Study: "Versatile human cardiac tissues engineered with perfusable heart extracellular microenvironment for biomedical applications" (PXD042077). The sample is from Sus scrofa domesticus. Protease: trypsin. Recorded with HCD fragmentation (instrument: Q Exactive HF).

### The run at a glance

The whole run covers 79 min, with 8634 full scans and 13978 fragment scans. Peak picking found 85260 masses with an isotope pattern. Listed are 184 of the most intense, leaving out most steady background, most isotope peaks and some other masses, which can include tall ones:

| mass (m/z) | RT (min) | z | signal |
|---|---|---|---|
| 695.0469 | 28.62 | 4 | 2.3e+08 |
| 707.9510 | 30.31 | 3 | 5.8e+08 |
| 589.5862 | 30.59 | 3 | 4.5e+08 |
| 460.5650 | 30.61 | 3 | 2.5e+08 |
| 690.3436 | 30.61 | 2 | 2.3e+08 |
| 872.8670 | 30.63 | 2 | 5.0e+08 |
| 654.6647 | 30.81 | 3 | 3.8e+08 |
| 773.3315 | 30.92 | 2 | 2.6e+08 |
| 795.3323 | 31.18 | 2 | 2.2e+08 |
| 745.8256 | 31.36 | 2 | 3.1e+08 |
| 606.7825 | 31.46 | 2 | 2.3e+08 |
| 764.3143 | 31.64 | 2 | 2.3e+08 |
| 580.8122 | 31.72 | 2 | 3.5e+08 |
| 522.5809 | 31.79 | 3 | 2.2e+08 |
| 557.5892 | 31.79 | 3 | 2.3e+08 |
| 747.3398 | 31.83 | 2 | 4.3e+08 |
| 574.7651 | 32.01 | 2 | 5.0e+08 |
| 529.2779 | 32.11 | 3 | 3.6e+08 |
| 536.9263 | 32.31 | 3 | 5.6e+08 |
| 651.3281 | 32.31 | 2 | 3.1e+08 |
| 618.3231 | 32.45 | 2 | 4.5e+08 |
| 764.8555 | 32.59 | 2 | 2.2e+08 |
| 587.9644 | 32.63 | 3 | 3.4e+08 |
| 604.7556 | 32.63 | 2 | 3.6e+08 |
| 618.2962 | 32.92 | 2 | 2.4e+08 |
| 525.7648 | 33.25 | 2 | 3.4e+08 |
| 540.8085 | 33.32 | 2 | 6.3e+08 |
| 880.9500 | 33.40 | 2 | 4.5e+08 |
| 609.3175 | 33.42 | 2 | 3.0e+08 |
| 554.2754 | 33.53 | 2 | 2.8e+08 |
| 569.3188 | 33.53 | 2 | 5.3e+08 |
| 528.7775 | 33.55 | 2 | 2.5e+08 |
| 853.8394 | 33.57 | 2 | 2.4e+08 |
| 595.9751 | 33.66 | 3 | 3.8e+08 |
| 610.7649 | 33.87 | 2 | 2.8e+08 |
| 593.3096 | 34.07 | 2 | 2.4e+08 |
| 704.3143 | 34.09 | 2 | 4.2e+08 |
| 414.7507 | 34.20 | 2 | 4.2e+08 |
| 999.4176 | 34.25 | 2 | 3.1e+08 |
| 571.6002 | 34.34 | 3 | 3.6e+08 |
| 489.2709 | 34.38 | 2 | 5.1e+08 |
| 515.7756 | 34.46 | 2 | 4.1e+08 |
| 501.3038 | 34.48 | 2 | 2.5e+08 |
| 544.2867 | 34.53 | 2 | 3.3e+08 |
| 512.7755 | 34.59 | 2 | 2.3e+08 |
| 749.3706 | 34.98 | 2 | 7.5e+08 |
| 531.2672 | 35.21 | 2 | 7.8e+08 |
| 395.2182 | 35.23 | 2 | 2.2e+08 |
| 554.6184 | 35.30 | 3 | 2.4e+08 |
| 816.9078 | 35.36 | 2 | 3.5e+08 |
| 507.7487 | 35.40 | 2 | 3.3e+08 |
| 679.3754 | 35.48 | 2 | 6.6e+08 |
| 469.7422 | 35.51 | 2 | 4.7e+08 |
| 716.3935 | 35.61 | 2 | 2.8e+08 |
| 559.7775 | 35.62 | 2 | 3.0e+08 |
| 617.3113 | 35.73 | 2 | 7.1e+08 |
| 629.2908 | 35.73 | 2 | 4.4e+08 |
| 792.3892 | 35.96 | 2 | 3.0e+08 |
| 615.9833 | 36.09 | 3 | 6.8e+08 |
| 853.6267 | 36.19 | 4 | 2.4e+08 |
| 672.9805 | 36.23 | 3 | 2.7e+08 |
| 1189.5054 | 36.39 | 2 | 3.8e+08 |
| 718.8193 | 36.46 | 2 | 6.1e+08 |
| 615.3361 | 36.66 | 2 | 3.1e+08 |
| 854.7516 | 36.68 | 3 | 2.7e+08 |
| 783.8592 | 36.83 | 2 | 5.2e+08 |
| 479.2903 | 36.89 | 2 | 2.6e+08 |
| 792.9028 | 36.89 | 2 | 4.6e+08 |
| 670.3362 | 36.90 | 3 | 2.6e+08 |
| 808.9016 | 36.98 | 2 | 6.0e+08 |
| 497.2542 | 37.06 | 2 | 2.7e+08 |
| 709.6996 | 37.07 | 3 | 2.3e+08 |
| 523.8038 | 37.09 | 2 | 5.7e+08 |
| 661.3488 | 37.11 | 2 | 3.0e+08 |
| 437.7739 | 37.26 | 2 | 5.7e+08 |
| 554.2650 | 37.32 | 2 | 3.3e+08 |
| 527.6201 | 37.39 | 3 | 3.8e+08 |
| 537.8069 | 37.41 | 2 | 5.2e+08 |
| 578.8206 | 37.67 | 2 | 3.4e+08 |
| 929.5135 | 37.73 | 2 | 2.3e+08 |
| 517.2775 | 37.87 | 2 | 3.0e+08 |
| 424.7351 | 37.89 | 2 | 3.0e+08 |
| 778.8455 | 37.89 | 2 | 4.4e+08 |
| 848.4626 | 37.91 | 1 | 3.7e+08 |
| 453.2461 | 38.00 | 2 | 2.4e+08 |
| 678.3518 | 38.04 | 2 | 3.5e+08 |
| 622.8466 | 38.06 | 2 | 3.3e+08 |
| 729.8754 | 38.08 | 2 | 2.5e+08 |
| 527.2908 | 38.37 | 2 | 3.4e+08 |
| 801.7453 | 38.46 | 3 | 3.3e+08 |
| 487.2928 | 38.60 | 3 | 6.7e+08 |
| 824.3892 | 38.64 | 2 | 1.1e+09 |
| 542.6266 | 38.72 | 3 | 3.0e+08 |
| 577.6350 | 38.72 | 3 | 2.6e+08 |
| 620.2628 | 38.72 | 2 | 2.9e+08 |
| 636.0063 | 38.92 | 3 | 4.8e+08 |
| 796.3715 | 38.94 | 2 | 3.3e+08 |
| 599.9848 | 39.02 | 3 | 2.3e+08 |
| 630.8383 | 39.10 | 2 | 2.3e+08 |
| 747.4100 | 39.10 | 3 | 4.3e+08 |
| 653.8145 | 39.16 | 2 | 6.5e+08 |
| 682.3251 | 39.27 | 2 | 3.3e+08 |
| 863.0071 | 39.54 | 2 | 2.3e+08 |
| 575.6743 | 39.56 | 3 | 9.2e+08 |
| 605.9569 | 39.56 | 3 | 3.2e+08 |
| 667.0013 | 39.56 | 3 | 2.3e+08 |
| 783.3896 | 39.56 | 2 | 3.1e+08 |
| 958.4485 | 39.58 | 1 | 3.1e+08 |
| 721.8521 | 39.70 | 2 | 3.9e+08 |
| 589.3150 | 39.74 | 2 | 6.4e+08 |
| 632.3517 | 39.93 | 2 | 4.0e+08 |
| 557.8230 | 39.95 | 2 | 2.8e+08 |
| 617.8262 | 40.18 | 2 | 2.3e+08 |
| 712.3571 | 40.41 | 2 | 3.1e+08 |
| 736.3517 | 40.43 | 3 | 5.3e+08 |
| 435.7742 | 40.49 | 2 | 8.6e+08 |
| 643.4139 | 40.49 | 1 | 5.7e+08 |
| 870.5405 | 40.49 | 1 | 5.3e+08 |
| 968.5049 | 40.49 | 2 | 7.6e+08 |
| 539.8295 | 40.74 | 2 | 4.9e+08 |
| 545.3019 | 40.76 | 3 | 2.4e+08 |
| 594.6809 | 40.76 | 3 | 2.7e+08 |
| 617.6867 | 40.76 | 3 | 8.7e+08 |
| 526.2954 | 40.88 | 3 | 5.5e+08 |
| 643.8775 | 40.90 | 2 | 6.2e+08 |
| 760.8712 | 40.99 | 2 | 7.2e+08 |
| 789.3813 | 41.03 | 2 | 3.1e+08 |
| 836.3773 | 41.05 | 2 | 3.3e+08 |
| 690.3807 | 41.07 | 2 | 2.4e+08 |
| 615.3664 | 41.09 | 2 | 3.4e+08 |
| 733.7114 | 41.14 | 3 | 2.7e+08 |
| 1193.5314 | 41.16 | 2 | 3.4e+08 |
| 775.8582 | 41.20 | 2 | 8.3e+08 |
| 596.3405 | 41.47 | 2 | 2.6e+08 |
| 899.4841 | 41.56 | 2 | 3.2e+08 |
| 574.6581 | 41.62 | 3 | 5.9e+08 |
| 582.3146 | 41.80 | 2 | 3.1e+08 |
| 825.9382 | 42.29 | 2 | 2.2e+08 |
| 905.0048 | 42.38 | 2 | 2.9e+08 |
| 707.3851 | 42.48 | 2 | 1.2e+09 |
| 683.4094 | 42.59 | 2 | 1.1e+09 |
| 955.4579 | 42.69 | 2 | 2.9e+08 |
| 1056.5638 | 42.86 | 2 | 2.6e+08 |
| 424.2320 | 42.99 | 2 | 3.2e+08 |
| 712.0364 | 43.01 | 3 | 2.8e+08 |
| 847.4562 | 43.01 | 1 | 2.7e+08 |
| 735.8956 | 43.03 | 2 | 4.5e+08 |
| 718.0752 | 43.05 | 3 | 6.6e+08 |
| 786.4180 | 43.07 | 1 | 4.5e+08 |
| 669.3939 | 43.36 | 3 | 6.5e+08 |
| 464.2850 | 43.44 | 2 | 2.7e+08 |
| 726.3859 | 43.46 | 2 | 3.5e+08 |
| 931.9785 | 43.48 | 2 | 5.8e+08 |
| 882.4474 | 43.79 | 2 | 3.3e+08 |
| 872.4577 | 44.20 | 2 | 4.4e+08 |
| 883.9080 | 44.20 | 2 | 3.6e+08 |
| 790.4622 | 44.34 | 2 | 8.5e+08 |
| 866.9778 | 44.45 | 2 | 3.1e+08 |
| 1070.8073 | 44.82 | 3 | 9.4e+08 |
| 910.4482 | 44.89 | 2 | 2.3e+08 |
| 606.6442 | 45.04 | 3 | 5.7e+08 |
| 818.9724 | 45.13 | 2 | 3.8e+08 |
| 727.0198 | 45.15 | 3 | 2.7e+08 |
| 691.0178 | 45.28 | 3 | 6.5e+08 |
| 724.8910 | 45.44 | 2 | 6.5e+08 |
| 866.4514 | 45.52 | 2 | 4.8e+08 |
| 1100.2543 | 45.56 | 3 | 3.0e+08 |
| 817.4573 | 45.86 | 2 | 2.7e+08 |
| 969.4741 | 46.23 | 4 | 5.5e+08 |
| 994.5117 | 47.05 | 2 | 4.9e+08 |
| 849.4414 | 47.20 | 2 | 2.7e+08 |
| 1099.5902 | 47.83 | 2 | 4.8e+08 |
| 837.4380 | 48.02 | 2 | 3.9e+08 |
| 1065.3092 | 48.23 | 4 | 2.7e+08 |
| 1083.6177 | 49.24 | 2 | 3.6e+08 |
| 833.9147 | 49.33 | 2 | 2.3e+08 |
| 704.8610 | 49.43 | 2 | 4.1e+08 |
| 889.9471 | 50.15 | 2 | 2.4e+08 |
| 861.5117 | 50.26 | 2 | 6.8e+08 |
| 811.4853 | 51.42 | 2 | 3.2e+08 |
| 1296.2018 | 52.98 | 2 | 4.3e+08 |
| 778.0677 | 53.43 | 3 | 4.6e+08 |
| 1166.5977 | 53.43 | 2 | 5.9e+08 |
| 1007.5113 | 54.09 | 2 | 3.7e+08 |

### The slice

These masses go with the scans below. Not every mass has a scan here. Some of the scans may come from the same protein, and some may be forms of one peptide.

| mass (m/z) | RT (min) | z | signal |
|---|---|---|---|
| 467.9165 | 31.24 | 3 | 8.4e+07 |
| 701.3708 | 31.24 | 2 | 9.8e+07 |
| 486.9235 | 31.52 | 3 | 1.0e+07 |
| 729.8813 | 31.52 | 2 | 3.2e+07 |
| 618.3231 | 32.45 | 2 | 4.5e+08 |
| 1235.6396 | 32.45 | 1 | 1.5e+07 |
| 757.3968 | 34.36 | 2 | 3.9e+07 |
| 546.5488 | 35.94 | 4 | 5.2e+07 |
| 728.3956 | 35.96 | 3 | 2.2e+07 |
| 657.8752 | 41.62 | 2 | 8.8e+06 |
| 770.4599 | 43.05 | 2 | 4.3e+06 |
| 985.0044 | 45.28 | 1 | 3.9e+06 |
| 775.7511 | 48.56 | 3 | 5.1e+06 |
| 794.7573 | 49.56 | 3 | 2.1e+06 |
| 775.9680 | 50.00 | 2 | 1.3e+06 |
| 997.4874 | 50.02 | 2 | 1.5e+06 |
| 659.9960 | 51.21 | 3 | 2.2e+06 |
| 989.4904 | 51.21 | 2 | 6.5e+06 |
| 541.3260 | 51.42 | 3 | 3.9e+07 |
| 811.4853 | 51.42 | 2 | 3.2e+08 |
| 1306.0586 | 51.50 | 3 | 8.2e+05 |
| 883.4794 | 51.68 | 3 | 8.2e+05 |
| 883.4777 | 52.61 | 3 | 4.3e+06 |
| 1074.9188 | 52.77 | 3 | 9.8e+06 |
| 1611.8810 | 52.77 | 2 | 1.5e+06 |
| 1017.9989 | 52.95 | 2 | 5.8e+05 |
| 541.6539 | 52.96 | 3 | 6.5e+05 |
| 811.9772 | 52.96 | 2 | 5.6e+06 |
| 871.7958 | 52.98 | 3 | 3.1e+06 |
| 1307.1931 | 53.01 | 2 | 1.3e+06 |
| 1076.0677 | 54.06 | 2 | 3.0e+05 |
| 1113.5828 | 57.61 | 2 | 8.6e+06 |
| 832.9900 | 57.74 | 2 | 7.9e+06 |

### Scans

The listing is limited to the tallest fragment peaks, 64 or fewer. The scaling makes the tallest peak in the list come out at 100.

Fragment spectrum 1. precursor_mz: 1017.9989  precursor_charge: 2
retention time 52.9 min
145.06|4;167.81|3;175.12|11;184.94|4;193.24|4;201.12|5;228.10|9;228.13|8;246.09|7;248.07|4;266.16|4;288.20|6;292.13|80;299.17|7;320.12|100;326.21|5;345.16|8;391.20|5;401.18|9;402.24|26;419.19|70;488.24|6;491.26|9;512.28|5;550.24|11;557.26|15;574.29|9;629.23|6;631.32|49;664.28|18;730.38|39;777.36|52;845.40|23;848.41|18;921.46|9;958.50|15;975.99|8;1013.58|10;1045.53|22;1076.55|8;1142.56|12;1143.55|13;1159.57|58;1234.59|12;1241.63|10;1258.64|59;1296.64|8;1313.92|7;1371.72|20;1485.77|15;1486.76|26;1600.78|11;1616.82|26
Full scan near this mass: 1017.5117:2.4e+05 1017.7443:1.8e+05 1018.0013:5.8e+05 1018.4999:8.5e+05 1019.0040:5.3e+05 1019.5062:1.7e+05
Top candidate: (+57.02)-DFVMNLVNSLDVGGDNIR, 70%
Fragment ions: 175.12 is y1, 288.20 is y2, 402.24 is y3, 574.29 is y5, 631.32 is y6, 730.38 is y7, 958.50 is y9, 1045.53 is y10, 1159.57 is y11, 1258.64 is y12, 1371.72 is y13, 1485.77 is y14, 1616.82 is y15, 320.12 is b2, 419.19 is b3, 550.24 is b4, 664.28 is b5, 777.36 is b6, 401.18 is b3-H2O, 145.06 is a1, 292.13 is a2, 391.20 is a3, 201.12 is internal-SL, 228.13 is internal-NL, 345.16 is internal-VMN, 1486.76 is y14 M+1

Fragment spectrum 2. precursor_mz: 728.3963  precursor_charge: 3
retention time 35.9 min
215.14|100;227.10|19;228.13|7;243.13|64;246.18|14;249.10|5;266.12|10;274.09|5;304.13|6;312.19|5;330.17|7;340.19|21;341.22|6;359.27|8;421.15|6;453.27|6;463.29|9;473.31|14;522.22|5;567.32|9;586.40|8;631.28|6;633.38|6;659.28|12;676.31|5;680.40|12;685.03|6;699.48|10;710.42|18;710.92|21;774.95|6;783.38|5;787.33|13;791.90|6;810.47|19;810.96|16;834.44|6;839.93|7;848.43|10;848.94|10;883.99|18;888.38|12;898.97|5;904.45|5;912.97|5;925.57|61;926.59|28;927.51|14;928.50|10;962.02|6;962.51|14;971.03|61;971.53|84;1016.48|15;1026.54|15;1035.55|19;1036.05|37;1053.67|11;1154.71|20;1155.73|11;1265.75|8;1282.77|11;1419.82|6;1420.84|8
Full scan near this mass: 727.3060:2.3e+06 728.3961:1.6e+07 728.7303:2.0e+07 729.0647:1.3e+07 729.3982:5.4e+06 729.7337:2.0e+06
Top candidate: IESSFAEHQTKPEILNLVK, 99%
Fragment ions: 246.18 is y2, 359.27 is y3, 473.31 is y4, 586.40 is y5, 699.48 is y6, 925.57 is y8, 463.29 is y8++, 1053.67 is y9, 1154.71 is y10, 1282.77 is y11, 1419.82 is y12, 710.42 is y12++, 774.95 is y13++, 810.47 is y14++, 883.99 is y15++, 927.51 is y16++, 971.03 is y17++, 1035.55 is y18++, 243.13 is b2, 330.17 is b3, 912.97 is b16++, 1265.75 is y11-NH3, 633.38 is y11-NH3++, 962.02 is y17-H2O++, 962.51 is y17-NH3++, 1026.54 is y18-H2O++, 904.45 is b16-NH3++, 215.14 is a2, 227.10 is internal-PE, 228.13 is internal-LN, 266.12 is internal-HQ, 340.19 is internal-PEI, 341.22 is internal-ILN, 453.27 is internal-PEIL, 567.32 is internal-PEILN, 680.40 is internal-PEILNL, 710.92 is y12++ M+1, 971.53 is y17++ M+1, 1036.05 is y18++ M+1

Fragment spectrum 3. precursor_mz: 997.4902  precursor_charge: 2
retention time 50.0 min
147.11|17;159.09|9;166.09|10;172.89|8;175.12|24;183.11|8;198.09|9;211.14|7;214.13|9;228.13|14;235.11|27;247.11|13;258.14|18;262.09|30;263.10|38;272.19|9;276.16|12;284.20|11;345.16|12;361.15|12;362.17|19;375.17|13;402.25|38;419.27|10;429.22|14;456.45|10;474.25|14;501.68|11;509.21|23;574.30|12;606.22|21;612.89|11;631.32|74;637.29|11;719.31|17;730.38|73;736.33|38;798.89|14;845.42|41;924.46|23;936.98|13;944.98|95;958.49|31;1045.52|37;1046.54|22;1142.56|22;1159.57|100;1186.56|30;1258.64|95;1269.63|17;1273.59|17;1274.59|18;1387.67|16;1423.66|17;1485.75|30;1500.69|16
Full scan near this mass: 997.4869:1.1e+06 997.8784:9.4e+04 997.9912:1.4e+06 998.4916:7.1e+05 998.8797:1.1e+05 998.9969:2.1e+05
Top candidate: DFVM(+15.99)NLVNSLDVGGDNIR, 99%
Fragment ions: 175.12 is y1, 402.25 is y3, 574.30 is y5, 631.32 is y6, 730.38 is y7, 845.42 is y8, 958.49 is y9, 1045.52 is y10, 1159.57 is y11, 1258.64 is y12, 1485.75 is y14, 263.10 is b2, 362.17 is b3, 509.21 is b4, 736.33 is b6, 606.22 is b5-NH3, 719.31 is b6-NH3, 235.11 is a2, 228.13 is internal-NL, 247.11 is internal-VM(+15.99), 262.09 is internal-M(+15.99)N, 361.15 is internal-VM(+15.99)N, 375.17 is internal-M(+15.99)NL

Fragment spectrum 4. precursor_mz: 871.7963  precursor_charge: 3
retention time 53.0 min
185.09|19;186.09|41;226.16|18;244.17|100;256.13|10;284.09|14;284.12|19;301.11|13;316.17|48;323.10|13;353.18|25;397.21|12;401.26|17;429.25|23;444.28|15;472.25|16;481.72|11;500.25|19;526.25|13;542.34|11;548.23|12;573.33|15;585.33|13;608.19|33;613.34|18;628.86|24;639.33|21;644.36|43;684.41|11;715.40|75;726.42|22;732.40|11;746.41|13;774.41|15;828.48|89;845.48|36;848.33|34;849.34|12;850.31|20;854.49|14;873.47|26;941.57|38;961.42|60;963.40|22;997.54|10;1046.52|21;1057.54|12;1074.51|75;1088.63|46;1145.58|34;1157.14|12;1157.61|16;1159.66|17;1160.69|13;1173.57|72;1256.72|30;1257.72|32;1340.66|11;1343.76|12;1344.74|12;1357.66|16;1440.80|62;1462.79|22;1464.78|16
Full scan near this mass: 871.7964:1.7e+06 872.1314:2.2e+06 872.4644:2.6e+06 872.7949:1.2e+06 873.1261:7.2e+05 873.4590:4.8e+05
Top candidate: NADPGELELIVPSPAFILAAESLPK plus a sodium ion in place of a proton (+21.982 Da), site not determined, 90%
Fragment ions: 244.17 is y2, 444.28 is y4, 573.33 is y5, 644.36 is y6, 715.40 is y7, 828.48 is y8, 941.57 is y9, 1088.63 is y10, 1159.66 is y11, 1256.72 is y12, 628.86 is y12++, 1343.76 is y13, 1440.80 is y14, 1157.14 is y22++, 186.09 is b2, 301.11 is b3, 848.33 is b8, 961.42 is b9, 1074.51 is b10, 1173.57 is b11, 1357.66 is b13, 226.16 is y2-H2O, 284.09 is b3-NH3, 1046.52 is a10, 1145.58 is a11, 185.09 is internal-PS, 256.13 is internal-SPA, 284.12 is internal-ADP, 316.17 is internal-PAF, 353.18 is internal-PSPA, 429.25 is internal-PAFI, 542.34 is internal-PAFIL, 548.23 is internal-PGE(+21.98)LE, 1257.72 is y12 M+1

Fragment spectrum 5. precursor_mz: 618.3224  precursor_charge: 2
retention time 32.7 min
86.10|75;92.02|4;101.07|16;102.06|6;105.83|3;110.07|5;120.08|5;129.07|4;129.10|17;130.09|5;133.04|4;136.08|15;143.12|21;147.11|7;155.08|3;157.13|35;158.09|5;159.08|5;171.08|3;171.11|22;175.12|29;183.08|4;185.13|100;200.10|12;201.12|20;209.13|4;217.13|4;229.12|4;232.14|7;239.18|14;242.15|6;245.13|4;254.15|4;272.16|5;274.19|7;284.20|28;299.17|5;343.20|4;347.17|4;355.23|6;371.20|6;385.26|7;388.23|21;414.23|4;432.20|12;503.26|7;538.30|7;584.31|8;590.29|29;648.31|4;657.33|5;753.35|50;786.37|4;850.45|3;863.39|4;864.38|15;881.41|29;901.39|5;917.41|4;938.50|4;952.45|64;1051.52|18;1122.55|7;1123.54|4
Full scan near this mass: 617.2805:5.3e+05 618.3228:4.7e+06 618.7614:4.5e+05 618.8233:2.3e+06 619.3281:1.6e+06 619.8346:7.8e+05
Top candidate: IAVAQYSDNVR, 99%
Fragment ions: 175.12 is y1, 274.19 is y2, 388.23 is y3, 503.26 is y4, 590.29 is y5, 753.35 is y6, 881.41 is y7, 952.45 is y8, 1051.52 is y9, 1122.55 is y10, 185.13 is b2, 284.20 is b3, 355.23 is b4, 158.09 is y1-NH3, 371.20 is y3-NH3, 864.38 is y7-NH3, 432.20 is y7-H2O++, 157.13 is a2, 143.12 is internal-AV-CO, 171.11 is internal-AV, 200.10 is internal-AQ, 242.15 is internal-AVA, 299.17 is internal-VAQ, 86.10 is imm. L/I, 101.07 is imm. Q, 136.08 is imm. Y

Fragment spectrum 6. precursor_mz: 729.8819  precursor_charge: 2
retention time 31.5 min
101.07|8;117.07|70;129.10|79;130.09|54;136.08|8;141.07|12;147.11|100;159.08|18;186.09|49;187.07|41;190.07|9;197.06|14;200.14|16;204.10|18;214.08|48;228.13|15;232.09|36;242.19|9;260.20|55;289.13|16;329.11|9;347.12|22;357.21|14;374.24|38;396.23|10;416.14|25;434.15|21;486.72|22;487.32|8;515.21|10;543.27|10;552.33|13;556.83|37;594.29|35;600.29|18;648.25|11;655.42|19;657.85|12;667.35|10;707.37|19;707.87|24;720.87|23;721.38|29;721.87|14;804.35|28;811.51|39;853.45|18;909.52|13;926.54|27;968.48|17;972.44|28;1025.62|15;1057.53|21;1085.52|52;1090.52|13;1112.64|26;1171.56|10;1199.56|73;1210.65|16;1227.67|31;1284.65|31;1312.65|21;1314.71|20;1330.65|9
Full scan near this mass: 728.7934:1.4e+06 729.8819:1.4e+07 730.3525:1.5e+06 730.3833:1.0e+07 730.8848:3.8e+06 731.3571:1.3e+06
Top candidate: (+57.02)-SSDSVDRPALNLK, 85%
Fragment ions: 147.11 is y1, 260.20 is y2, 374.24 is y3, 487.32 is y4, 655.42 is y6, 811.51 is y7, 926.54 is y8, 1025.62 is y9, 1112.64 is y10, 556.83 is y10++, 1227.67 is y11, 1314.71 is y12, 657.85 is y12++, 232.09 is b2, 347.12 is b3, 434.15 is b4, 648.25 is b6, 804.35 is b7, 972.44 is b9, 486.72 is b9++, 1085.52 is b10, 543.27 is b10++, 1199.56 is b11, 600.29 is b11++, 1312.65 is b12, 129.10 is y1-H2O, 130.09 is y1-NH3, 242.19 is y2-H2O, 357.21 is y3-NH3, 909.52 is y8-NH3, 1210.65 is y11-NH3, 214.08 is b2-H2O, 329.11 is b3-H2O, 416.14 is b4-H2O, 515.21 is b5-H2O, 117.07 is a1, 204.10 is a2, 1057.53 is a10, 1171.56 is a11, 1284.65 is a12, 720.87 is precursor-H2O++, 721.38 is precursor-NH3++, 200.14 is internal-LN-CO, 228.13 is internal-LN, 396.23 is internal-PALN

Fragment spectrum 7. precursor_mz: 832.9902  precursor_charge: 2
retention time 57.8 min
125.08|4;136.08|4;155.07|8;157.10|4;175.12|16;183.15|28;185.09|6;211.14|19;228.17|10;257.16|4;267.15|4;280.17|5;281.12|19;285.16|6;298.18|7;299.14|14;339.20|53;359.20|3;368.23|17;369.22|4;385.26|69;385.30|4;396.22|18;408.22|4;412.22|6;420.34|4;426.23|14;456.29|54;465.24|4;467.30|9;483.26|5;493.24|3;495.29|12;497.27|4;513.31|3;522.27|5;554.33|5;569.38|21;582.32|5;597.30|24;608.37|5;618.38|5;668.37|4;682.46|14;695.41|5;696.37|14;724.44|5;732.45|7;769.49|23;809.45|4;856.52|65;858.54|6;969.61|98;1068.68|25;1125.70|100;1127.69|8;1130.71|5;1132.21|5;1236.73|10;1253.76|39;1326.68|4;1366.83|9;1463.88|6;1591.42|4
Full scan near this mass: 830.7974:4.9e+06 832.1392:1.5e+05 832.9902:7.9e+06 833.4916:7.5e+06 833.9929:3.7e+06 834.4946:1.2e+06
Top candidate: (+43.01)-ASPLQGVLSSLLAPLR, 85%
Fragment ions: 175.12 is y1, 385.26 is y3, 456.29 is y4, 569.38 is y5, 682.46 is y6, 769.49 is y7, 856.52 is y8, 969.61 is y9, 1068.68 is y10, 1125.70 is y11, 1253.76 is y12, 1463.88 is y14, 732.45 is y14++, 299.14 is b3, 412.22 is b4, 597.30 is b6, 696.37 is b7, 809.45 is b8, 368.23 is y3-NH3, 1236.73 is y12-NH3, 618.38 is y12-H2O++, 281.12 is b3-H2O, 522.27 is b5-H2O, 668.37 is a7, 157.10 is internal-GV, 183.15 is internal-PL-CO, 185.09 is internal-SP, 211.14 is internal-PL, 280.17 is internal-SPL-H2O, 285.16 is internal-QGV, 298.18 is internal-SPL, 339.20 is internal-PLQ, 396.22 is internal-PLQG, 426.23 is internal-SPLQ, 495.29 is internal-PLQGV, 608.37 is internal-PLQGVL

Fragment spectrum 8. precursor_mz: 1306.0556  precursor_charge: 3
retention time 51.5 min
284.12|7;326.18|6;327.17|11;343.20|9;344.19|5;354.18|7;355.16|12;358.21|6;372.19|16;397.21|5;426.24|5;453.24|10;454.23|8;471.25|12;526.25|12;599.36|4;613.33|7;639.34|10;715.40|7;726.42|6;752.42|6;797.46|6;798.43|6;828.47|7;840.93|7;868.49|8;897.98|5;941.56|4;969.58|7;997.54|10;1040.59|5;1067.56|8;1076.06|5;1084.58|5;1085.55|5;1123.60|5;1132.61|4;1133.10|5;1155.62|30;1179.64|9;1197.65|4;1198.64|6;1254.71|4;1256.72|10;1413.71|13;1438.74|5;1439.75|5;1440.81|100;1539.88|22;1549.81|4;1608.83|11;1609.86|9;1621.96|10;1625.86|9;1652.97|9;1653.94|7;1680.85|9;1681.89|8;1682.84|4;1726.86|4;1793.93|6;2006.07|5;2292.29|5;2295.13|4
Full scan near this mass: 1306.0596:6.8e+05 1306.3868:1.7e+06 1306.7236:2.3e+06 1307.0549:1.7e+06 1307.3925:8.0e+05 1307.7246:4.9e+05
Top candidate: QSGVVPFILQAK(+57.02)NADPGELELIVPSPAFILAAESLPK, 25%; QSGVVPFILQAKNAD(+57.02)PGELELIVPSPAFILAAESLPK, 10%
The fragments leave the site open.
Fragment ions for the leading candidate: 715.40 is y7, 1256.72 is y12, 1440.81 is y14, 1539.88 is y15, 1652.97 is y16, 372.19 is b4, 471.25 is b5, 828.47 is b8, 941.56 is b9, 1625.86 is b15, 1076.06 is b20++, 1132.61 is b21++, 354.18 is b4-H2O, 355.16 is b4-NH3, 453.24 is b5-H2O, 454.23 is b5-NH3, 1123.60 is b11-NH3, 1608.83 is b15-NH3, 1067.56 is b20-NH3++, 344.19 is a4, 284.12 is internal-ADP, 343.20 is internal-SGVV, 358.21 is internal-PFI, 397.21 is internal-PGEL, 526.25 is internal-PGELE, 599.36 is internal-PFILQ, 639.34 is internal-PGELEL

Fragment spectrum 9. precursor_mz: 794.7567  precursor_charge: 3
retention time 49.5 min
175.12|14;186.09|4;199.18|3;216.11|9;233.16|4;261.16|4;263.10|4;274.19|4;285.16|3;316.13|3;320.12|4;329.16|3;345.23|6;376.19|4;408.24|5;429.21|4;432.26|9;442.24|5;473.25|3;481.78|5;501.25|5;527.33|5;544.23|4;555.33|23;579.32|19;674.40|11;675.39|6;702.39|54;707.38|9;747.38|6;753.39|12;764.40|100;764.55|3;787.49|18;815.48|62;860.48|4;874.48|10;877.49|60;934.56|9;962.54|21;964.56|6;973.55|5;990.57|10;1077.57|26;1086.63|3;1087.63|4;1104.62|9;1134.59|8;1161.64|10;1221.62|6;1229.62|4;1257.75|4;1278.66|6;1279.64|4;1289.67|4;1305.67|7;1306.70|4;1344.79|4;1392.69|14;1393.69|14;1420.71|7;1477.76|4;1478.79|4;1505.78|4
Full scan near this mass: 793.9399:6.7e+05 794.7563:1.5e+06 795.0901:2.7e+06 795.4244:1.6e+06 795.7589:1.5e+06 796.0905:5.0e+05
Top candidate: (+57.02)-RDILFLFDGSGNLLGQFSAVR, 60%; RD(+57.02)ILFLFDGSGNLLGQFSAVR, 5%
The fragments leave the site open.
Fragment ions for the leading candidate: 175.12 is y1, 274.19 is y2, 345.23 is y3, 432.26 is y4, 579.32 is y5, 707.38 is y6, 764.40 is y7, 877.49 is y8, 990.57 is y9, 1104.62 is y10, 1161.64 is y11, 1420.71 is y14, 329.16 is b2, 442.24 is b3, 555.33 is b4, 702.39 is b5, 815.48 is b6, 408.24 is b6++, 962.54 is b7, 481.78 is b7++, 1077.57 is b8, 1134.59 is b9, 1221.62 is b10, 1278.66 is b11, 1392.69 is b12, 1505.78 is b13, 753.39 is b13++, 747.38 is y7-NH3, 973.55 is y9-NH3, 527.33 is a4, 674.40 is a5, 787.49 is a6, 934.56 is a7, 186.09 is internal-GQ, 233.16 is internal-LF-CO, 261.16 is internal-LF, 263.10 is internal-FD, 285.16 is internal-GNL, 316.13 is internal-GSGN, 320.12 is internal-FDG, 376.19 is internal-LFD, 1393.69 is b12 M+1

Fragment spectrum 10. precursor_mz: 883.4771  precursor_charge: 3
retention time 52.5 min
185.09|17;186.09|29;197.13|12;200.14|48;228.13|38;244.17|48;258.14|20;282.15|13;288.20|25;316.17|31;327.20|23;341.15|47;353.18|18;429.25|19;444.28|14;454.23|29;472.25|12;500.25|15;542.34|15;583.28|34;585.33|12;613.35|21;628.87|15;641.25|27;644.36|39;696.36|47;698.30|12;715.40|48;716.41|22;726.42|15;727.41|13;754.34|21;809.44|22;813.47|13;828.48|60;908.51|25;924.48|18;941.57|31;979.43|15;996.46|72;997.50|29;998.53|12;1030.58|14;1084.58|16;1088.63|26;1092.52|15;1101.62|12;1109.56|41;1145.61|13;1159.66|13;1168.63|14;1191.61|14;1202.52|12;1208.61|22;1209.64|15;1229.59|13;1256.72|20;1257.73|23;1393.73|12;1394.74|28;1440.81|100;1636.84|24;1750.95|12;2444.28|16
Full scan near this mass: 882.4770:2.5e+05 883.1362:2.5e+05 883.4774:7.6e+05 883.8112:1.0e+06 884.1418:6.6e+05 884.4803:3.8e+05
Top candidate: NADPGE(+57.02)LELIVPSPAFILAAESLPK, 40%; NAD(+57.02)PGELELIVPSPAFILAAESLPK, 25%; (+57.02)-NADPGELELIVPSPAFILAAESLPK, 5%
The fragments leave the site open.
Fragment ions for the leading candidate: 244.17 is y2, 444.28 is y4, 644.36 is y6, 715.40 is y7, 828.48 is y8, 941.57 is y9, 1088.63 is y10, 1159.66 is y11, 1256.72 is y12, 628.87 is y12++, 1440.81 is y14, 186.09 is b2, 641.25 is b6, 754.34 is b7, 996.46 is b9, 1109.56 is b10, 1208.61 is b11, 979.43 is b9-NH3, 1092.52 is b10-NH3, 185.09 is internal-PS, 197.13 is internal-VP, 282.15 is internal-PSP, 316.17 is internal-PAF, 341.15 is internal-PGE(+57.02), 353.18 is internal-PSPA, 429.25 is internal-PAFI, 454.23 is internal-PGE(+57.02)L, 500.25 is internal-PSPAF, 583.28 is internal-PGE(+57.02)LE, 696.36 is internal-PGE(+57.02)LEL, 1257.73 is y12 M+1

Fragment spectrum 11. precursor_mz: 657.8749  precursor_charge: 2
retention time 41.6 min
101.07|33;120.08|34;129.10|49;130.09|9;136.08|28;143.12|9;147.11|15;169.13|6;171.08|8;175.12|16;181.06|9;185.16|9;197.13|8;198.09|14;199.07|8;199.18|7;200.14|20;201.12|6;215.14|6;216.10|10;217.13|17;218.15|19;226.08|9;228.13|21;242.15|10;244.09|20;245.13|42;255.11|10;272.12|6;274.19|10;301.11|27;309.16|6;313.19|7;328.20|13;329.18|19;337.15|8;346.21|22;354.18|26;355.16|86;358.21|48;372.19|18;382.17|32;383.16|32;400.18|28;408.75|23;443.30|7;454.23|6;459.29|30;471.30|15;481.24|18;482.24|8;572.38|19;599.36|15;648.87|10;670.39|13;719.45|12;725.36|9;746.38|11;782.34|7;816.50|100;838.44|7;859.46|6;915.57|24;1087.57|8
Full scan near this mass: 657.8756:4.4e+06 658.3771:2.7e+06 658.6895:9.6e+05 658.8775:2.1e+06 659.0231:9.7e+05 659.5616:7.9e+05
Top candidate: QS(+27.99)GVVPFILQAK, 50%; (+27.99)-QSGVVPFILQAK, 20%
The fragments leave the site open.
Fragment ions for the leading candidate: 147.11 is y1, 218.15 is y2, 346.21 is y3, 459.29 is y4, 572.38 is y5, 719.45 is y6, 816.50 is y7, 408.75 is y7++, 915.57 is y8, 244.09 is b2, 301.11 is b3, 400.18 is b4, 129.10 is y1-H2O, 130.09 is y1-NH3, 200.14 is y2-H2O, 201.12 is y2-NH3, 328.20 is y3-H2O, 329.18 is y3-NH3, 226.08 is b2-H2O, 382.17 is b4-H2O, 383.16 is b4-NH3, 481.24 is b5-H2O, 725.36 is b7-H2O, 838.44 is b8-H2O, 101.07 is a1, 216.10 is a2, 372.19 is a4, 648.87 is precursor-H2O++, 169.13 is internal-VP-CO, 197.13 is internal-VP, 217.13 is internal-PF-CO, 242.15 is internal-LQ, 245.13 is internal-PF, 272.12 is internal-S(+27.99)GV, 313.19 is internal-LQA, 358.21 is internal-PFI, 471.30 is internal-PFIL, 599.36 is internal-PFILQ, 670.39 is internal-PFILQA, 120.08 is imm. F

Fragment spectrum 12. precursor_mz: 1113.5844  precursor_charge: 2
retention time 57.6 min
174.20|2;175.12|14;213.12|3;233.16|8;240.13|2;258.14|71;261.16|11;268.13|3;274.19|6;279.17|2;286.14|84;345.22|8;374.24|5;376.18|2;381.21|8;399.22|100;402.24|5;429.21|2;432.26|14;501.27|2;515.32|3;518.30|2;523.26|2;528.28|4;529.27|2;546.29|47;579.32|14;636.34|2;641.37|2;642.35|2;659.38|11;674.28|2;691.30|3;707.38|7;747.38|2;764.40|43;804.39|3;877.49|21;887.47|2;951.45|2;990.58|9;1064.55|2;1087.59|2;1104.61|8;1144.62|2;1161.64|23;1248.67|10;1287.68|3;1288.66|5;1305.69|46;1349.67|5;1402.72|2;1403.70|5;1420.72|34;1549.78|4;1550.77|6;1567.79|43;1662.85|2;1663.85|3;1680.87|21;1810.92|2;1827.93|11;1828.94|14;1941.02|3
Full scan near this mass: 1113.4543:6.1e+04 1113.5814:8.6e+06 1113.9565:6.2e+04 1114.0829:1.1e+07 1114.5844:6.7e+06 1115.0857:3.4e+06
Top candidate: (+57.02)-DILFLFDGSGNLLGQFSAVR, 50%; D(+57.02)ILFLFDGSGNLLGQFSAVR, 10%
The fragments leave the site open.
Fragment ions for the leading candidate: 175.12 is y1, 274.19 is y2, 345.22 is y3, 432.26 is y4, 579.32 is y5, 707.38 is y6, 764.40 is y7, 877.49 is y8, 990.58 is y9, 1104.61 is y10, 1161.64 is y11, 1248.67 is y12, 1305.69 is y13, 1420.72 is y14, 1567.79 is y15, 1680.87 is y16, 1827.93 is y17, 1941.02 is y18, 286.14 is b2, 399.22 is b3, 546.29 is b4, 659.38 is b5, 1349.67 is b12, 747.38 is y7-NH3, 1087.59 is y10-NH3, 1144.62 is y11-NH3, 1287.68 is y13-H2O, 1288.66 is y13-NH3, 1402.72 is y14-H2O, 1403.70 is y14-NH3, 1549.78 is y15-H2O, 1550.77 is y15-NH3, 1662.85 is y16-H2O, 1663.85 is y16-NH3, 1810.92 is y17-NH3, 268.13 is b2-H2O, 381.21 is b3-H2O, 528.28 is b4-H2O, 258.14 is a2, 518.30 is a4, 233.16 is internal-LF-CO, 261.16 is internal-LF, 374.24 is internal-ILF, 376.18 is internal-LFD, 523.26 is internal-FLFD, 1828.94 is y17 M+1

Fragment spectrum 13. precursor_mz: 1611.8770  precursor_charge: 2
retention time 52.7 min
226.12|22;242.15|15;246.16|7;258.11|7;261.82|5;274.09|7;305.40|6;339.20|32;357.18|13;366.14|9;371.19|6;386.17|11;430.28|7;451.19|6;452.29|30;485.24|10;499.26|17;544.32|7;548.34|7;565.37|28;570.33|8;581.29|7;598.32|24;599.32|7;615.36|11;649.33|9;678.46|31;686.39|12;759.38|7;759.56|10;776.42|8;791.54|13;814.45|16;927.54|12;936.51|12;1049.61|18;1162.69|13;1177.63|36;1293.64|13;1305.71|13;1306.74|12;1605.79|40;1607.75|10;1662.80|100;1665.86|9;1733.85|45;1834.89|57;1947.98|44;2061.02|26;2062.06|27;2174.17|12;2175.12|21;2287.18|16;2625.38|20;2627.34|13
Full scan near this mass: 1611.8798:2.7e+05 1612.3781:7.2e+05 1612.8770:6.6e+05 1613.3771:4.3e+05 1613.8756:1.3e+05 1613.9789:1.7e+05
Top candidate: IQEQVPQLLLLLTAGPSEDSYLQAANALAR, 99%
Fragment ions: 246.16 is y2, 430.28 is y4, 544.32 is y5, 615.36 is y6, 686.39 is y7, 814.45 is y8, 927.54 is y9, 1177.63 is y11, 1605.79 is y15, 1662.80 is y16, 1733.85 is y17, 1834.89 is y18, 1947.98 is y19, 2061.02 is y20, 2174.17 is y21, 2625.38 is y25, 242.15 is b2, 371.19 is b3, 499.26 is b4, 598.32 is b5, 936.51 is b8, 1049.61 is b9, 1162.69 is b10, 581.29 is b5-NH3, 226.12 is internal-PQ, 258.11 is internal-QE, 339.20 is internal-PQL, 357.18 is internal-EQV, 386.17 is internal-QEQ, 452.29 is internal-PQLL, 485.24 is internal-QEQV, 565.37 is internal-PQLLL, 678.46 is internal-PQLLLL

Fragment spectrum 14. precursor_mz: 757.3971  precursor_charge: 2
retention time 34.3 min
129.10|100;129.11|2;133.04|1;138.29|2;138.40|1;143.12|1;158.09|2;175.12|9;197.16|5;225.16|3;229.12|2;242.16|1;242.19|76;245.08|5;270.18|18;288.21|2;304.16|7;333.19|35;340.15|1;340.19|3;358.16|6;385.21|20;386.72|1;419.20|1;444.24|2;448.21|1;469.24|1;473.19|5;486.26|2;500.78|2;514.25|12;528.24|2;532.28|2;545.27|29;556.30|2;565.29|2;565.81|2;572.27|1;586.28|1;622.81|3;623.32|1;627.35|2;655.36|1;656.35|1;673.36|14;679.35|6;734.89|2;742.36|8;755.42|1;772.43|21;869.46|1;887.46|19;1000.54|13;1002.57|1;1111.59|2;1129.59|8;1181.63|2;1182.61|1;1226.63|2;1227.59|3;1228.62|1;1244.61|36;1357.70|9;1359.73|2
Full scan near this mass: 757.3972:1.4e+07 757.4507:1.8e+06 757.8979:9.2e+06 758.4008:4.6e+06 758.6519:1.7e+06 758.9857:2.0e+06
Top candidate: (+57.02)-VIDELDVKPDGTR, 75%
Fragment ions: 175.12 is y1, 333.19 is y3, 448.21 is y4, 545.27 is y5, 673.36 is y6, 772.43 is y7, 386.72 is y7++, 887.46 is y8, 444.24 is y8++, 1000.54 is y9, 1129.59 is y10, 565.29 is y10++, 1244.61 is y11, 622.81 is y11++, 1357.70 is y12, 679.35 is y12++, 270.18 is b2, 385.21 is b3, 514.25 is b4, 742.36 is b6, 158.09 is y1-NH3, 528.24 is y5-NH3, 1227.59 is y11-NH3, 129.10 is a1, 242.19 is a2, 229.12 is internal-ID, 245.08 is internal-DE, 340.15 is internal-IDE-H2O, 358.16 is internal-IDE, 473.19 is internal-DELD

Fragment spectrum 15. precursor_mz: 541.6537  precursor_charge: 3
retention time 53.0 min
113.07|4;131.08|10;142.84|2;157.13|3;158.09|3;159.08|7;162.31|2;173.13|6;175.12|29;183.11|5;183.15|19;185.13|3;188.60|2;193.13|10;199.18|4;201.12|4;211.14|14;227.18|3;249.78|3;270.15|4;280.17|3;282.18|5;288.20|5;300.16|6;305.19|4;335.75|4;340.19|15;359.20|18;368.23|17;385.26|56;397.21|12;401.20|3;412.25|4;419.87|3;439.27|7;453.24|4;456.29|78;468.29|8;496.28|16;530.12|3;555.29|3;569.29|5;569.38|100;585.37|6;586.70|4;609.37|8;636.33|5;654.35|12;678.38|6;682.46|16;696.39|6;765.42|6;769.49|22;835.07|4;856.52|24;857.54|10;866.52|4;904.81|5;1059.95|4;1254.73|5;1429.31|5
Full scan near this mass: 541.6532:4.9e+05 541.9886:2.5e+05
Against scan 7, the neutral mass is about 42.03 Da lighter. Recurring here: that scan's y1, y3, y4, y5, y6, y7 and y8. Moved by the same mass: that scan's b7 to 654.35.
Top candidate: ASPLQ(+0.98)GVLSSLLAPLR, 95%
Fragment ions: 175.12 is y1, 288.20 is y2, 385.26 is y3, 193.13 is y3++, 456.29 is y4, 569.38 is y5, 682.46 is y6, 769.49 is y7, 856.52 is y8, 1254.73 is y12, 159.08 is b2, 654.35 is b7, 158.09 is y1-NH3, 368.23 is y3-NH3, 439.27 is y4-NH3, 636.33 is b7-H2O, 131.08 is a2, 157.13 is internal-LA-CO, 173.13 is internal-LS-CO, 183.11 is internal-LS-H2O, 183.15 is internal-PL-CO, 185.13 is internal-LA, 199.18 is internal-LL-CO, 201.12 is internal-LS, 211.14 is internal-PL, 227.18 is internal-LL, 282.18 is internal-LAP, 300.16 is internal-LQ(+0.98)G, 340.19 is internal-PLQ(+0.98), 397.21 is internal-PLQ(+0.98)G, 496.28 is internal-PLQ(+0.98)GV

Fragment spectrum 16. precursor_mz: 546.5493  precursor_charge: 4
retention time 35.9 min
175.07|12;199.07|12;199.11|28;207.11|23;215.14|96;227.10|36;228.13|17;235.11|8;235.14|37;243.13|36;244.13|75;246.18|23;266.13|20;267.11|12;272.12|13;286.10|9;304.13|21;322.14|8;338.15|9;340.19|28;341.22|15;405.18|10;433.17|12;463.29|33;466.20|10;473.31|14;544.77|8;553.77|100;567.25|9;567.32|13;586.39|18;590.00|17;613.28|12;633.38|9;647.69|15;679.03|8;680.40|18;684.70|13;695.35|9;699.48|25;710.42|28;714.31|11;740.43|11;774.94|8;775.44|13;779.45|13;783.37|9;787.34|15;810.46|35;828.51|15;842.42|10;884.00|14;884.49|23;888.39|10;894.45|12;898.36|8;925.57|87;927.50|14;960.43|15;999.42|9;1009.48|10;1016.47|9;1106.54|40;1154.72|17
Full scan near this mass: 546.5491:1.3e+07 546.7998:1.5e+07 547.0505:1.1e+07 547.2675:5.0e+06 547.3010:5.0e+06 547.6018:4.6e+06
Same neutral mass as scan 2, in a different charge state and at about the same time. Shared peaks include that scan's y8, y8++, y10, y12++, y13++, y14++, y15++ and y16++.
Top candidate: IESSFAEHQTKPEILNLVK, 99%
Fragment ions: 246.18 is y2, 473.31 is y4, 586.39 is y5, 699.48 is y6, 828.51 is y7, 925.57 is y8, 463.29 is y8++, 1154.72 is y10, 710.42 is y12++, 774.94 is y13++, 810.46 is y14++, 884.00 is y15++, 927.50 is y16++, 647.69 is y17+++, 243.13 is b2, 633.38 is y11-NH3++, 215.14 is a2, 304.13 is internal-SSF-H2O, 322.14 is internal-SSF, 338.15 is internal-AEH, 340.19 is internal-PEI, 466.20 is internal-AEHQ, 680.40 is internal-PEILNL, 775.44 is y13++ M+1

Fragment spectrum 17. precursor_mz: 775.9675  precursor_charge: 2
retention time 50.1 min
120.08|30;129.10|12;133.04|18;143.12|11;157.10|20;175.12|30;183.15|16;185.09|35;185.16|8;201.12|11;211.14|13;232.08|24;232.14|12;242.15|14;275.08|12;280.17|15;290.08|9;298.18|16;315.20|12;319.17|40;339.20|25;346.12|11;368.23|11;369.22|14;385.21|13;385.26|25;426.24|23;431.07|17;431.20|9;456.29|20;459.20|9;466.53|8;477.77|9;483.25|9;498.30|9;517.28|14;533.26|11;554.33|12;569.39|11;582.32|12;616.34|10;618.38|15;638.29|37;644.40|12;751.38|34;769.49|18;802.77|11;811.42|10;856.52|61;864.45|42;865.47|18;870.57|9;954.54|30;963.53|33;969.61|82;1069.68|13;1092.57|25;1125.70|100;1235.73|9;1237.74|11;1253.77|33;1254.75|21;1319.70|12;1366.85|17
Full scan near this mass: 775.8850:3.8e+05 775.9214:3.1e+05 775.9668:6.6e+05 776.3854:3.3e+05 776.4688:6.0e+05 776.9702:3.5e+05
Relative to scan 15, the neutral mass is about 72.02 Da lighter. Recurring here: scan 15's y1, y3, y4, y5, y7 and y8. Shifted by that mass: scan 15's b7 to 582.32 (b6 here).
Top candidate: SPLQGVLSSLLAPLR, 99%
Fragment ions: 175.12 is y1, 385.26 is y3, 456.29 is y4, 569.39 is y5, 769.49 is y7, 856.52 is y8, 969.61 is y9, 1125.70 is y11, 1253.77 is y12, 1366.85 is y13, 185.09 is b2, 298.18 is b3, 426.24 is b4, 483.25 is b5, 582.32 is b6, 368.23 is y3-NH3, 1235.73 is y12-H2O, 618.38 is y12-H2O++, 280.17 is b3-H2O, 157.10 is a2, 554.33 is a6, 183.15 is internal-PL-CO, 201.12 is internal-LS, 211.14 is internal-PL, 242.15 is internal-LQ, 339.20 is internal-PLQ

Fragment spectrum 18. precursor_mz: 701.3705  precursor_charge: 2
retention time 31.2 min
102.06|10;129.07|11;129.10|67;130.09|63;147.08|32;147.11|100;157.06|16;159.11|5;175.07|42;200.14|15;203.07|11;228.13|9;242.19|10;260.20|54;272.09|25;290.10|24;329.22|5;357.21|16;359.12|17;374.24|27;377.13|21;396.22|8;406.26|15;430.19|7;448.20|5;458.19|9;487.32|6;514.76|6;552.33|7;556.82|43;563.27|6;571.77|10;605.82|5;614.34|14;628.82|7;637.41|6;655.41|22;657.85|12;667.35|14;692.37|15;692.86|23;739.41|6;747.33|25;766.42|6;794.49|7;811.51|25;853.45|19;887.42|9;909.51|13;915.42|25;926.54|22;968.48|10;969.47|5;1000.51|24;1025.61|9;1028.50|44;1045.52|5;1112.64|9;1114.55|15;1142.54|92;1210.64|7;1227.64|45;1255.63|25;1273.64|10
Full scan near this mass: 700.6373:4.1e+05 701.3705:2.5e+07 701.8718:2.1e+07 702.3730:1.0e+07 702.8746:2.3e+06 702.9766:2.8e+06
Compared with scan 6, this peptide measures about 57.02 Da lighter. Shared peaks include that scan's y4, y6, y7, y8, y9, y10, y10++ and y12++. Moved by the same mass: scan 6's b2 to 175.07, b3 to 290.10, b4 to 377.13, b7 to 747.33, b9 to 915.42.
Top candidate: SSDSVDRPALNLK, 99%
Fragment ions: 147.11 is y1, 260.20 is y2, 374.24 is y3, 487.32 is y4, 655.41 is y6, 811.51 is y7, 406.26 is y7++, 926.54 is y8, 1025.61 is y9, 1112.64 is y10, 556.82 is y10++, 614.34 is y11++, 657.85 is y12++, 175.07 is b2, 290.10 is b3, 377.13 is b4, 747.33 is b7, 915.42 is b9, 1028.50 is b10, 514.76 is b10++, 1142.54 is b11, 571.77 is b11++, 1255.63 is b12, 129.10 is y1-H2O, 130.09 is y1-NH3, 242.19 is y2-H2O, 357.21 is y3-NH3, 794.49 is y7-NH3, 909.51 is y8-NH3, 1210.64 is y11-NH3, 157.06 is b2-H2O, 272.09 is b3-H2O, 359.12 is b4-H2O, 563.27 is b11-NH3++, 147.08 is a2, 887.42 is a9, 1000.51 is a10, 1114.55 is a11, 692.37 is precursor-H2O++, 692.86 is precursor-NH3++, 200.14 is internal-LN-CO, 203.07 is internal-SD, 228.13 is internal-LN, 396.22 is internal-PALN

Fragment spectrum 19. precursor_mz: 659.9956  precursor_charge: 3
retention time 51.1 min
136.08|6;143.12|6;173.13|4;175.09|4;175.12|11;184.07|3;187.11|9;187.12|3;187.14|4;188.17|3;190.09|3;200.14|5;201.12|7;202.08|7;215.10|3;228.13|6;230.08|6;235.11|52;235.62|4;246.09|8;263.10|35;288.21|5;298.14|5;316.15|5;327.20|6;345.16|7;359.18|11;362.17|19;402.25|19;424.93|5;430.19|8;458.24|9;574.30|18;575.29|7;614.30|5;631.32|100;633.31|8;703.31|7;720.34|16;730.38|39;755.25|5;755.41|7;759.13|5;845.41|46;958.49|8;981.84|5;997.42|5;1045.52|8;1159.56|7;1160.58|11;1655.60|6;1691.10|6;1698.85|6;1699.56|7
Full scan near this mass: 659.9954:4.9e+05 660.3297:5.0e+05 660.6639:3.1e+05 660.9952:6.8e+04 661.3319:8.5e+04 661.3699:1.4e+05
Against scan 3, this peptide measures about 16.00 Da lighter. The peaks in common include that scan's y3, y5, y6, y7, y8, y9, y10 and y11. Shifted by that mass: scan 3's b6 to 720.34.
Top candidate: DFVMNLVNSLDVGGDNIR, 99%
Fragment ions: 175.12 is y1, 288.21 is y2, 402.25 is y3, 574.30 is y5, 631.32 is y6, 730.38 is y7, 845.41 is y8, 958.49 is y9, 1045.52 is y10, 1159.56 is y11, 263.10 is b2, 362.17 is b3, 720.34 is b6, 614.30 is y6-NH3, 1698.85 is y16-NH3, 703.31 is b6-NH3, 235.11 is a2, 173.13 is internal-SL-CO, 184.07 is internal-NS-H2O, 187.11 is internal-DV-CO, 200.14 is internal-NL-CO, 201.12 is internal-SL, 202.08 is internal-NS, 215.10 is internal-DV, 228.13 is internal-NL, 230.08 is internal-DN, 246.09 is internal-MN, 298.14 is internal-SLD-H2O, 316.15 is internal-SLD, 327.20 is internal-NLV, 345.16 is internal-VMN, 359.18 is internal-MNL, 430.19 is internal-NSLD, 458.24 is internal-VMNL

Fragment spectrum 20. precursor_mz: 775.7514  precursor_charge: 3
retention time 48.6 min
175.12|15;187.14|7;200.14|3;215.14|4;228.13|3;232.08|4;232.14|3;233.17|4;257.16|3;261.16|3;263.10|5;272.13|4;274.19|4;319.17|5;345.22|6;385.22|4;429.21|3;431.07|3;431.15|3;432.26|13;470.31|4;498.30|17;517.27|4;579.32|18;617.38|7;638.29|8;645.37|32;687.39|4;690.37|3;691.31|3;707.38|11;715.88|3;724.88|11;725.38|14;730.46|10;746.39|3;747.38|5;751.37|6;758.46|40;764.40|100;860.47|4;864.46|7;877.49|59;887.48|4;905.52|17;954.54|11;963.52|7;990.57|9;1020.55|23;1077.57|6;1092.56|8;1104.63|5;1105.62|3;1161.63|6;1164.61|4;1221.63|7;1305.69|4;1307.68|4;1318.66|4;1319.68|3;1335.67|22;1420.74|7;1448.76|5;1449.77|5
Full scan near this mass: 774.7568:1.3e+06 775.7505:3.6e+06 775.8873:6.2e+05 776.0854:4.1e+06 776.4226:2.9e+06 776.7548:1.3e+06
Top candidate: RDILFLFDGSGNLLGQFSAVR, 99%
Fragment ions: 175.12 is y1, 274.19 is y2, 345.22 is y3, 432.26 is y4, 579.32 is y5, 707.38 is y6, 764.40 is y7, 877.49 is y8, 990.57 is y9, 1305.69 is y13, 272.13 is b2, 385.22 is b3, 498.30 is b4, 645.37 is b5, 758.46 is b6, 905.52 is b7, 1020.55 is b8, 1077.57 is b9, 1164.61 is b10, 1221.63 is b11, 1335.67 is b12, 1448.76 is b13, 724.88 is b13++, 257.16 is y2-NH3, 746.39 is y7-H2O, 747.38 is y7-NH3, 860.47 is y8-NH3, 715.88 is b13-H2O++, 470.31 is a4, 617.38 is a5, 730.46 is a6, 1307.68 is a12, 200.14 is internal-NL-CO, 228.13 is internal-NL, 233.17 is internal-LF-CO, 261.16 is internal-LF, 263.10 is internal-FD, 725.38 is b13++ M+1, 1449.77 is b13 M+1

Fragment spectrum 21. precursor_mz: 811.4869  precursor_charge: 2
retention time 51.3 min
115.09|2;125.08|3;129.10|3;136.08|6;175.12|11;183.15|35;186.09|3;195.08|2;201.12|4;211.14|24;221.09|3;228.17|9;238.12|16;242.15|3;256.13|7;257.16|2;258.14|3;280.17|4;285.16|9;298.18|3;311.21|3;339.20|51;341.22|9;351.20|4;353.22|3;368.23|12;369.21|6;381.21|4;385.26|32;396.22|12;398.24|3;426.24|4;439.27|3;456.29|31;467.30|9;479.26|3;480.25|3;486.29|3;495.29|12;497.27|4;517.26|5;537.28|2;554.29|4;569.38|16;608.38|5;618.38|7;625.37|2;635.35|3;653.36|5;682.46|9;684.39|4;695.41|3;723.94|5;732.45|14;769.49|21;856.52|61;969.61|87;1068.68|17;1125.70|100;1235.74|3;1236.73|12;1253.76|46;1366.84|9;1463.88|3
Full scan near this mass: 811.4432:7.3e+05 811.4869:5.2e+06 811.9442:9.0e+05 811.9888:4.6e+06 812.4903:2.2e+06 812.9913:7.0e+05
Relative to scan 15, the neutral mass is about 0.98 Da lighter. Shared peaks include that scan's y1, y3, y4, y5, y6, y7 and y8. Moved by the same mass: scan 15's b7 to 653.36, y12 to 1253.76.
Top candidate: ASPLQGVLSSLLAPLR, 99%
Fragment ions: 175.12 is y1, 385.26 is y3, 456.29 is y4, 569.38 is y5, 682.46 is y6, 769.49 is y7, 856.52 is y8, 969.61 is y9, 1068.68 is y10, 1125.70 is y11, 1253.76 is y12, 1366.84 is y13, 1463.88 is y14, 732.45 is y14++, 256.13 is b3, 369.21 is b4, 497.27 is b5, 554.29 is b6, 653.36 is b7, 368.23 is y3-NH3, 439.27 is y4-NH3, 1235.74 is y12-H2O, 1236.73 is y12-NH3, 723.94 is y14-NH3++, 238.12 is b3-H2O, 351.20 is b4-H2O, 479.26 is b5-H2O, 635.35 is b7-H2O, 341.22 is a4, 183.15 is internal-PL-CO, 186.09 is internal-QG, 201.12 is internal-LS, 211.14 is internal-PL, 242.15 is internal-LQ, 280.17 is internal-SPL-H2O, 285.16 is internal-QGV, 298.18 is internal-SPL, 339.20 is internal-PLQ, 396.22 is internal-PLQG, 398.24 is internal-LQGV, 495.29 is internal-PLQGV

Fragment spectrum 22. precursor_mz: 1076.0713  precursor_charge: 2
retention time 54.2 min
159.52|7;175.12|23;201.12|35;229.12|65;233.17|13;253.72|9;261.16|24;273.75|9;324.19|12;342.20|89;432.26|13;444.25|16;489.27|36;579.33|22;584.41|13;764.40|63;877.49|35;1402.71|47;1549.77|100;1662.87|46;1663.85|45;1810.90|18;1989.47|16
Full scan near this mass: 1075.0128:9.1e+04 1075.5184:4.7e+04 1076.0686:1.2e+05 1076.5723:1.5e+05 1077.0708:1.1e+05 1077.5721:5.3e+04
Against scan 20, this peptide measures about 174.10 Da lighter. Shared peaks include scan 20's y1, y4, y5, y7 and y8.
Top candidate: DILFLFD(-18.01)GSGNLLGQFSAVR, 75%; DILFLFDGS(-18.01)GNLLGQFSAVR, 10%
The fragments leave the site open.
Fragment ions for the leading candidate: 175.12 is y1, 432.26 is y4, 579.33 is y5, 764.40 is y7, 877.49 is y8, 1402.71 is y14, 1549.77 is y15, 1662.87 is y16, 229.12 is b2, 342.20 is b3, 489.27 is b4, 324.19 is b3-H2O, 201.12 is a2, 233.17 is internal-LF-CO, 261.16 is internal-LF

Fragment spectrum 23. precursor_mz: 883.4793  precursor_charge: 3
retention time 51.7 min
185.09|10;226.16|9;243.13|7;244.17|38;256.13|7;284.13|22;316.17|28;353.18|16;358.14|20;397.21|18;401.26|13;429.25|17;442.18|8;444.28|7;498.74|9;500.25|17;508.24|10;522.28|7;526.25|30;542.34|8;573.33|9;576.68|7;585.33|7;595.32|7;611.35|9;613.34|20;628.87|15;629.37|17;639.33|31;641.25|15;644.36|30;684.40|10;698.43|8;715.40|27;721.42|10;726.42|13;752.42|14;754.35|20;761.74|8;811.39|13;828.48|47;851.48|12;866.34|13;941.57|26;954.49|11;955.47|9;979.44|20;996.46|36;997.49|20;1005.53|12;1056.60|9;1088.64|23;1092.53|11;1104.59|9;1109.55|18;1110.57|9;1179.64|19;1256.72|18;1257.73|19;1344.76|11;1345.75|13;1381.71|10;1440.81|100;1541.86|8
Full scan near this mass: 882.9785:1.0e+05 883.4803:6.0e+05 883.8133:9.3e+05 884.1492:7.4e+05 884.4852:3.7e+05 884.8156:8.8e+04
Top candidate: (+57.02)-NADPGELELIVPSPAFILAAESLPK, 50%; NAD(+57.02)PGELELIVPSPAFILAAESLPK, 5%
The fragments leave the site open.
Fragment ions for the leading candidate: 244.17 is y2, 444.28 is y4, 573.33 is y5, 644.36 is y6, 715.40 is y7, 828.48 is y8, 941.57 is y9, 1088.64 is y10, 1256.72 is y12, 628.87 is y12++, 1440.81 is y14, 358.14 is b3, 641.25 is b6, 996.46 is b9, 1109.55 is b10, 226.16 is y2-H2O, 866.34 is b8-NH3, 979.44 is b9-NH3, 1092.53 is b10-NH3, 185.09 is internal-PS, 243.13 is internal-EL, 256.13 is internal-SPA, 284.13 is internal-ADP, 316.17 is internal-PAF, 353.18 is internal-PSPA, 397.21 is internal-PGEL, 429.25 is internal-PAFI, 500.25 is internal-PSPAF, 526.25 is internal-PGELE, 639.33 is internal-PGELEL, 629.37 is y12++ M+1, 1257.73 is y12 M+1

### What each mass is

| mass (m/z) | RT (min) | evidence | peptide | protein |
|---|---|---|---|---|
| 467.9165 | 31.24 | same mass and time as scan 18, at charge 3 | SSDSVDRPALNLK | COL6A3 |
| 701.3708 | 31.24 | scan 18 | SSDSVDRPALNLK | COL6A3 |
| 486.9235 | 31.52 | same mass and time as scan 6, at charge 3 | (+57.02)-SSDSVDRPALNLK | COL6A3 |
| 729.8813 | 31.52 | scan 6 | (+57.02)-SSDSVDRPALNLK | COL6A3 |
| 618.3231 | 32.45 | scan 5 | IAVAQYSDNVR | COL6A3 |
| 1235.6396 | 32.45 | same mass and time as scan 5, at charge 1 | IAVAQYSDNVR | COL6A3 |
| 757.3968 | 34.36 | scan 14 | (+57.02)-VIDELDVKPDGTR (uncertain) | COL6A3, if the peptide is right |
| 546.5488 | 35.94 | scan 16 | IESSFAEHQTKPEILNLVK | COL6A3 |
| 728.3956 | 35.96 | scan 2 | IESSFAEHQTKPEILNLVK | COL6A3 |
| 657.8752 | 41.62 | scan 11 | QS(+27.99)GVVPFILQAK (only a guess) | COL6A3, if the peptide is right |
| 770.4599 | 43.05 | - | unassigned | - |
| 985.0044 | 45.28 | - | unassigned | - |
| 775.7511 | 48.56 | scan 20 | RDILFLFDGSGNLLGQFSAVR | COL6A3 |
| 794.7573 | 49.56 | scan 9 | (+57.02)-RDILFLFDGSGNLLGQFSAVR (uncertain) | COL6A3, if the peptide is right |
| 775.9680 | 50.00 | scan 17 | SPLQGVLSSLLAPLR | COL6A3 |
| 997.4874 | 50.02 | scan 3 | DFVM(+15.99)NLVNSLDVGGDNIR | COL6A3 |
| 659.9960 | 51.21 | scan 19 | DFVMNLVNSLDVGGDNIR | COL6A3 |
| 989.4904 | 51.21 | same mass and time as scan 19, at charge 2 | DFVMNLVNSLDVGGDNIR | COL6A3 |
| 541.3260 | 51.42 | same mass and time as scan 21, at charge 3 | ASPLQGVLSSLLAPLR | COL6A3 |
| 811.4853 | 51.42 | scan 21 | ASPLQGVLSSLLAPLR | COL6A3 |
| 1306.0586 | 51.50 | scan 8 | QSGVVPFILQAK(+57.02)NADPGELELIVPSPAFILAAESLPK (only a guess) | COL6A3, if the peptide is right |
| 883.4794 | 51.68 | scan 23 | (+57.02)-NADPGELELIVPSPAFILAAESLPK (only a guess) | COL6A3, if the peptide is right |
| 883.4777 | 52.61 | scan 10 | NADPGE(+57.02)LELIVPSPAFILAAESLPK (only a guess) | COL6A3, if the peptide is right |
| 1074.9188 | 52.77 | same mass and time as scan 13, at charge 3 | IQEQVPQLLLLLTAGPSEDSYLQAANALAR | COL6A3 |
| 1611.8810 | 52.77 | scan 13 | IQEQVPQLLLLLTAGPSEDSYLQAANALAR | COL6A3 |
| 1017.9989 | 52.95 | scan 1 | (+57.02)-DFVMNLVNSLDVGGDNIR (uncertain) | COL6A3, if the peptide is right |
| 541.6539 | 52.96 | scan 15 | ASPLQ(+0.98)GVLSSLLAPLR | COL6A3 |
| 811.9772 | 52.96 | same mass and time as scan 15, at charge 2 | ASPLQ(+0.98)GVLSSLLAPLR | COL6A3 |
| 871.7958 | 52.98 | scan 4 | NADPGELELIVPSPAFILAAESLPK, carrying a sodium ion in place of a proton (+21.982 Da) at an undetermined site | COL6A3 |
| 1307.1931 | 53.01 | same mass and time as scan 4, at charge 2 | NADPGELELIVPSPAFILAAESLPK with a sodium ion in place of a proton (+21.982 Da); the site is not settled | COL6A3 |
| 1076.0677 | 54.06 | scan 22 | DILFLFD(-18.01)GSGNLLGQFSAVR (site uncertain) | COL6A3 |
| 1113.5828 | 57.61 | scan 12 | (+57.02)-DILFLFDGSGNLLGQFSAVR (uncertain) | COL6A3, if the peptide is right |
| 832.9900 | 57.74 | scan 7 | (+43.01)-ASPLQGVLSSLLAPLR | COL6A3 |

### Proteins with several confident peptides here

- Scans 2, 3, 4, 5, 6, 7, 13, 15, 16, 17, 18, 19, 20, 21 and 22: 10 peptides of Collagen alpha-3(VI) chain (COL6A3, A0A8D0XST9). These scans cover residues 609-624, 659-676, 738-767, 835-855, 874-903, 951-963 and 976-1000 of its 3191 residues. Scans 1, 8, 9, 10, 11, 12, 14 and 23 may belong here too.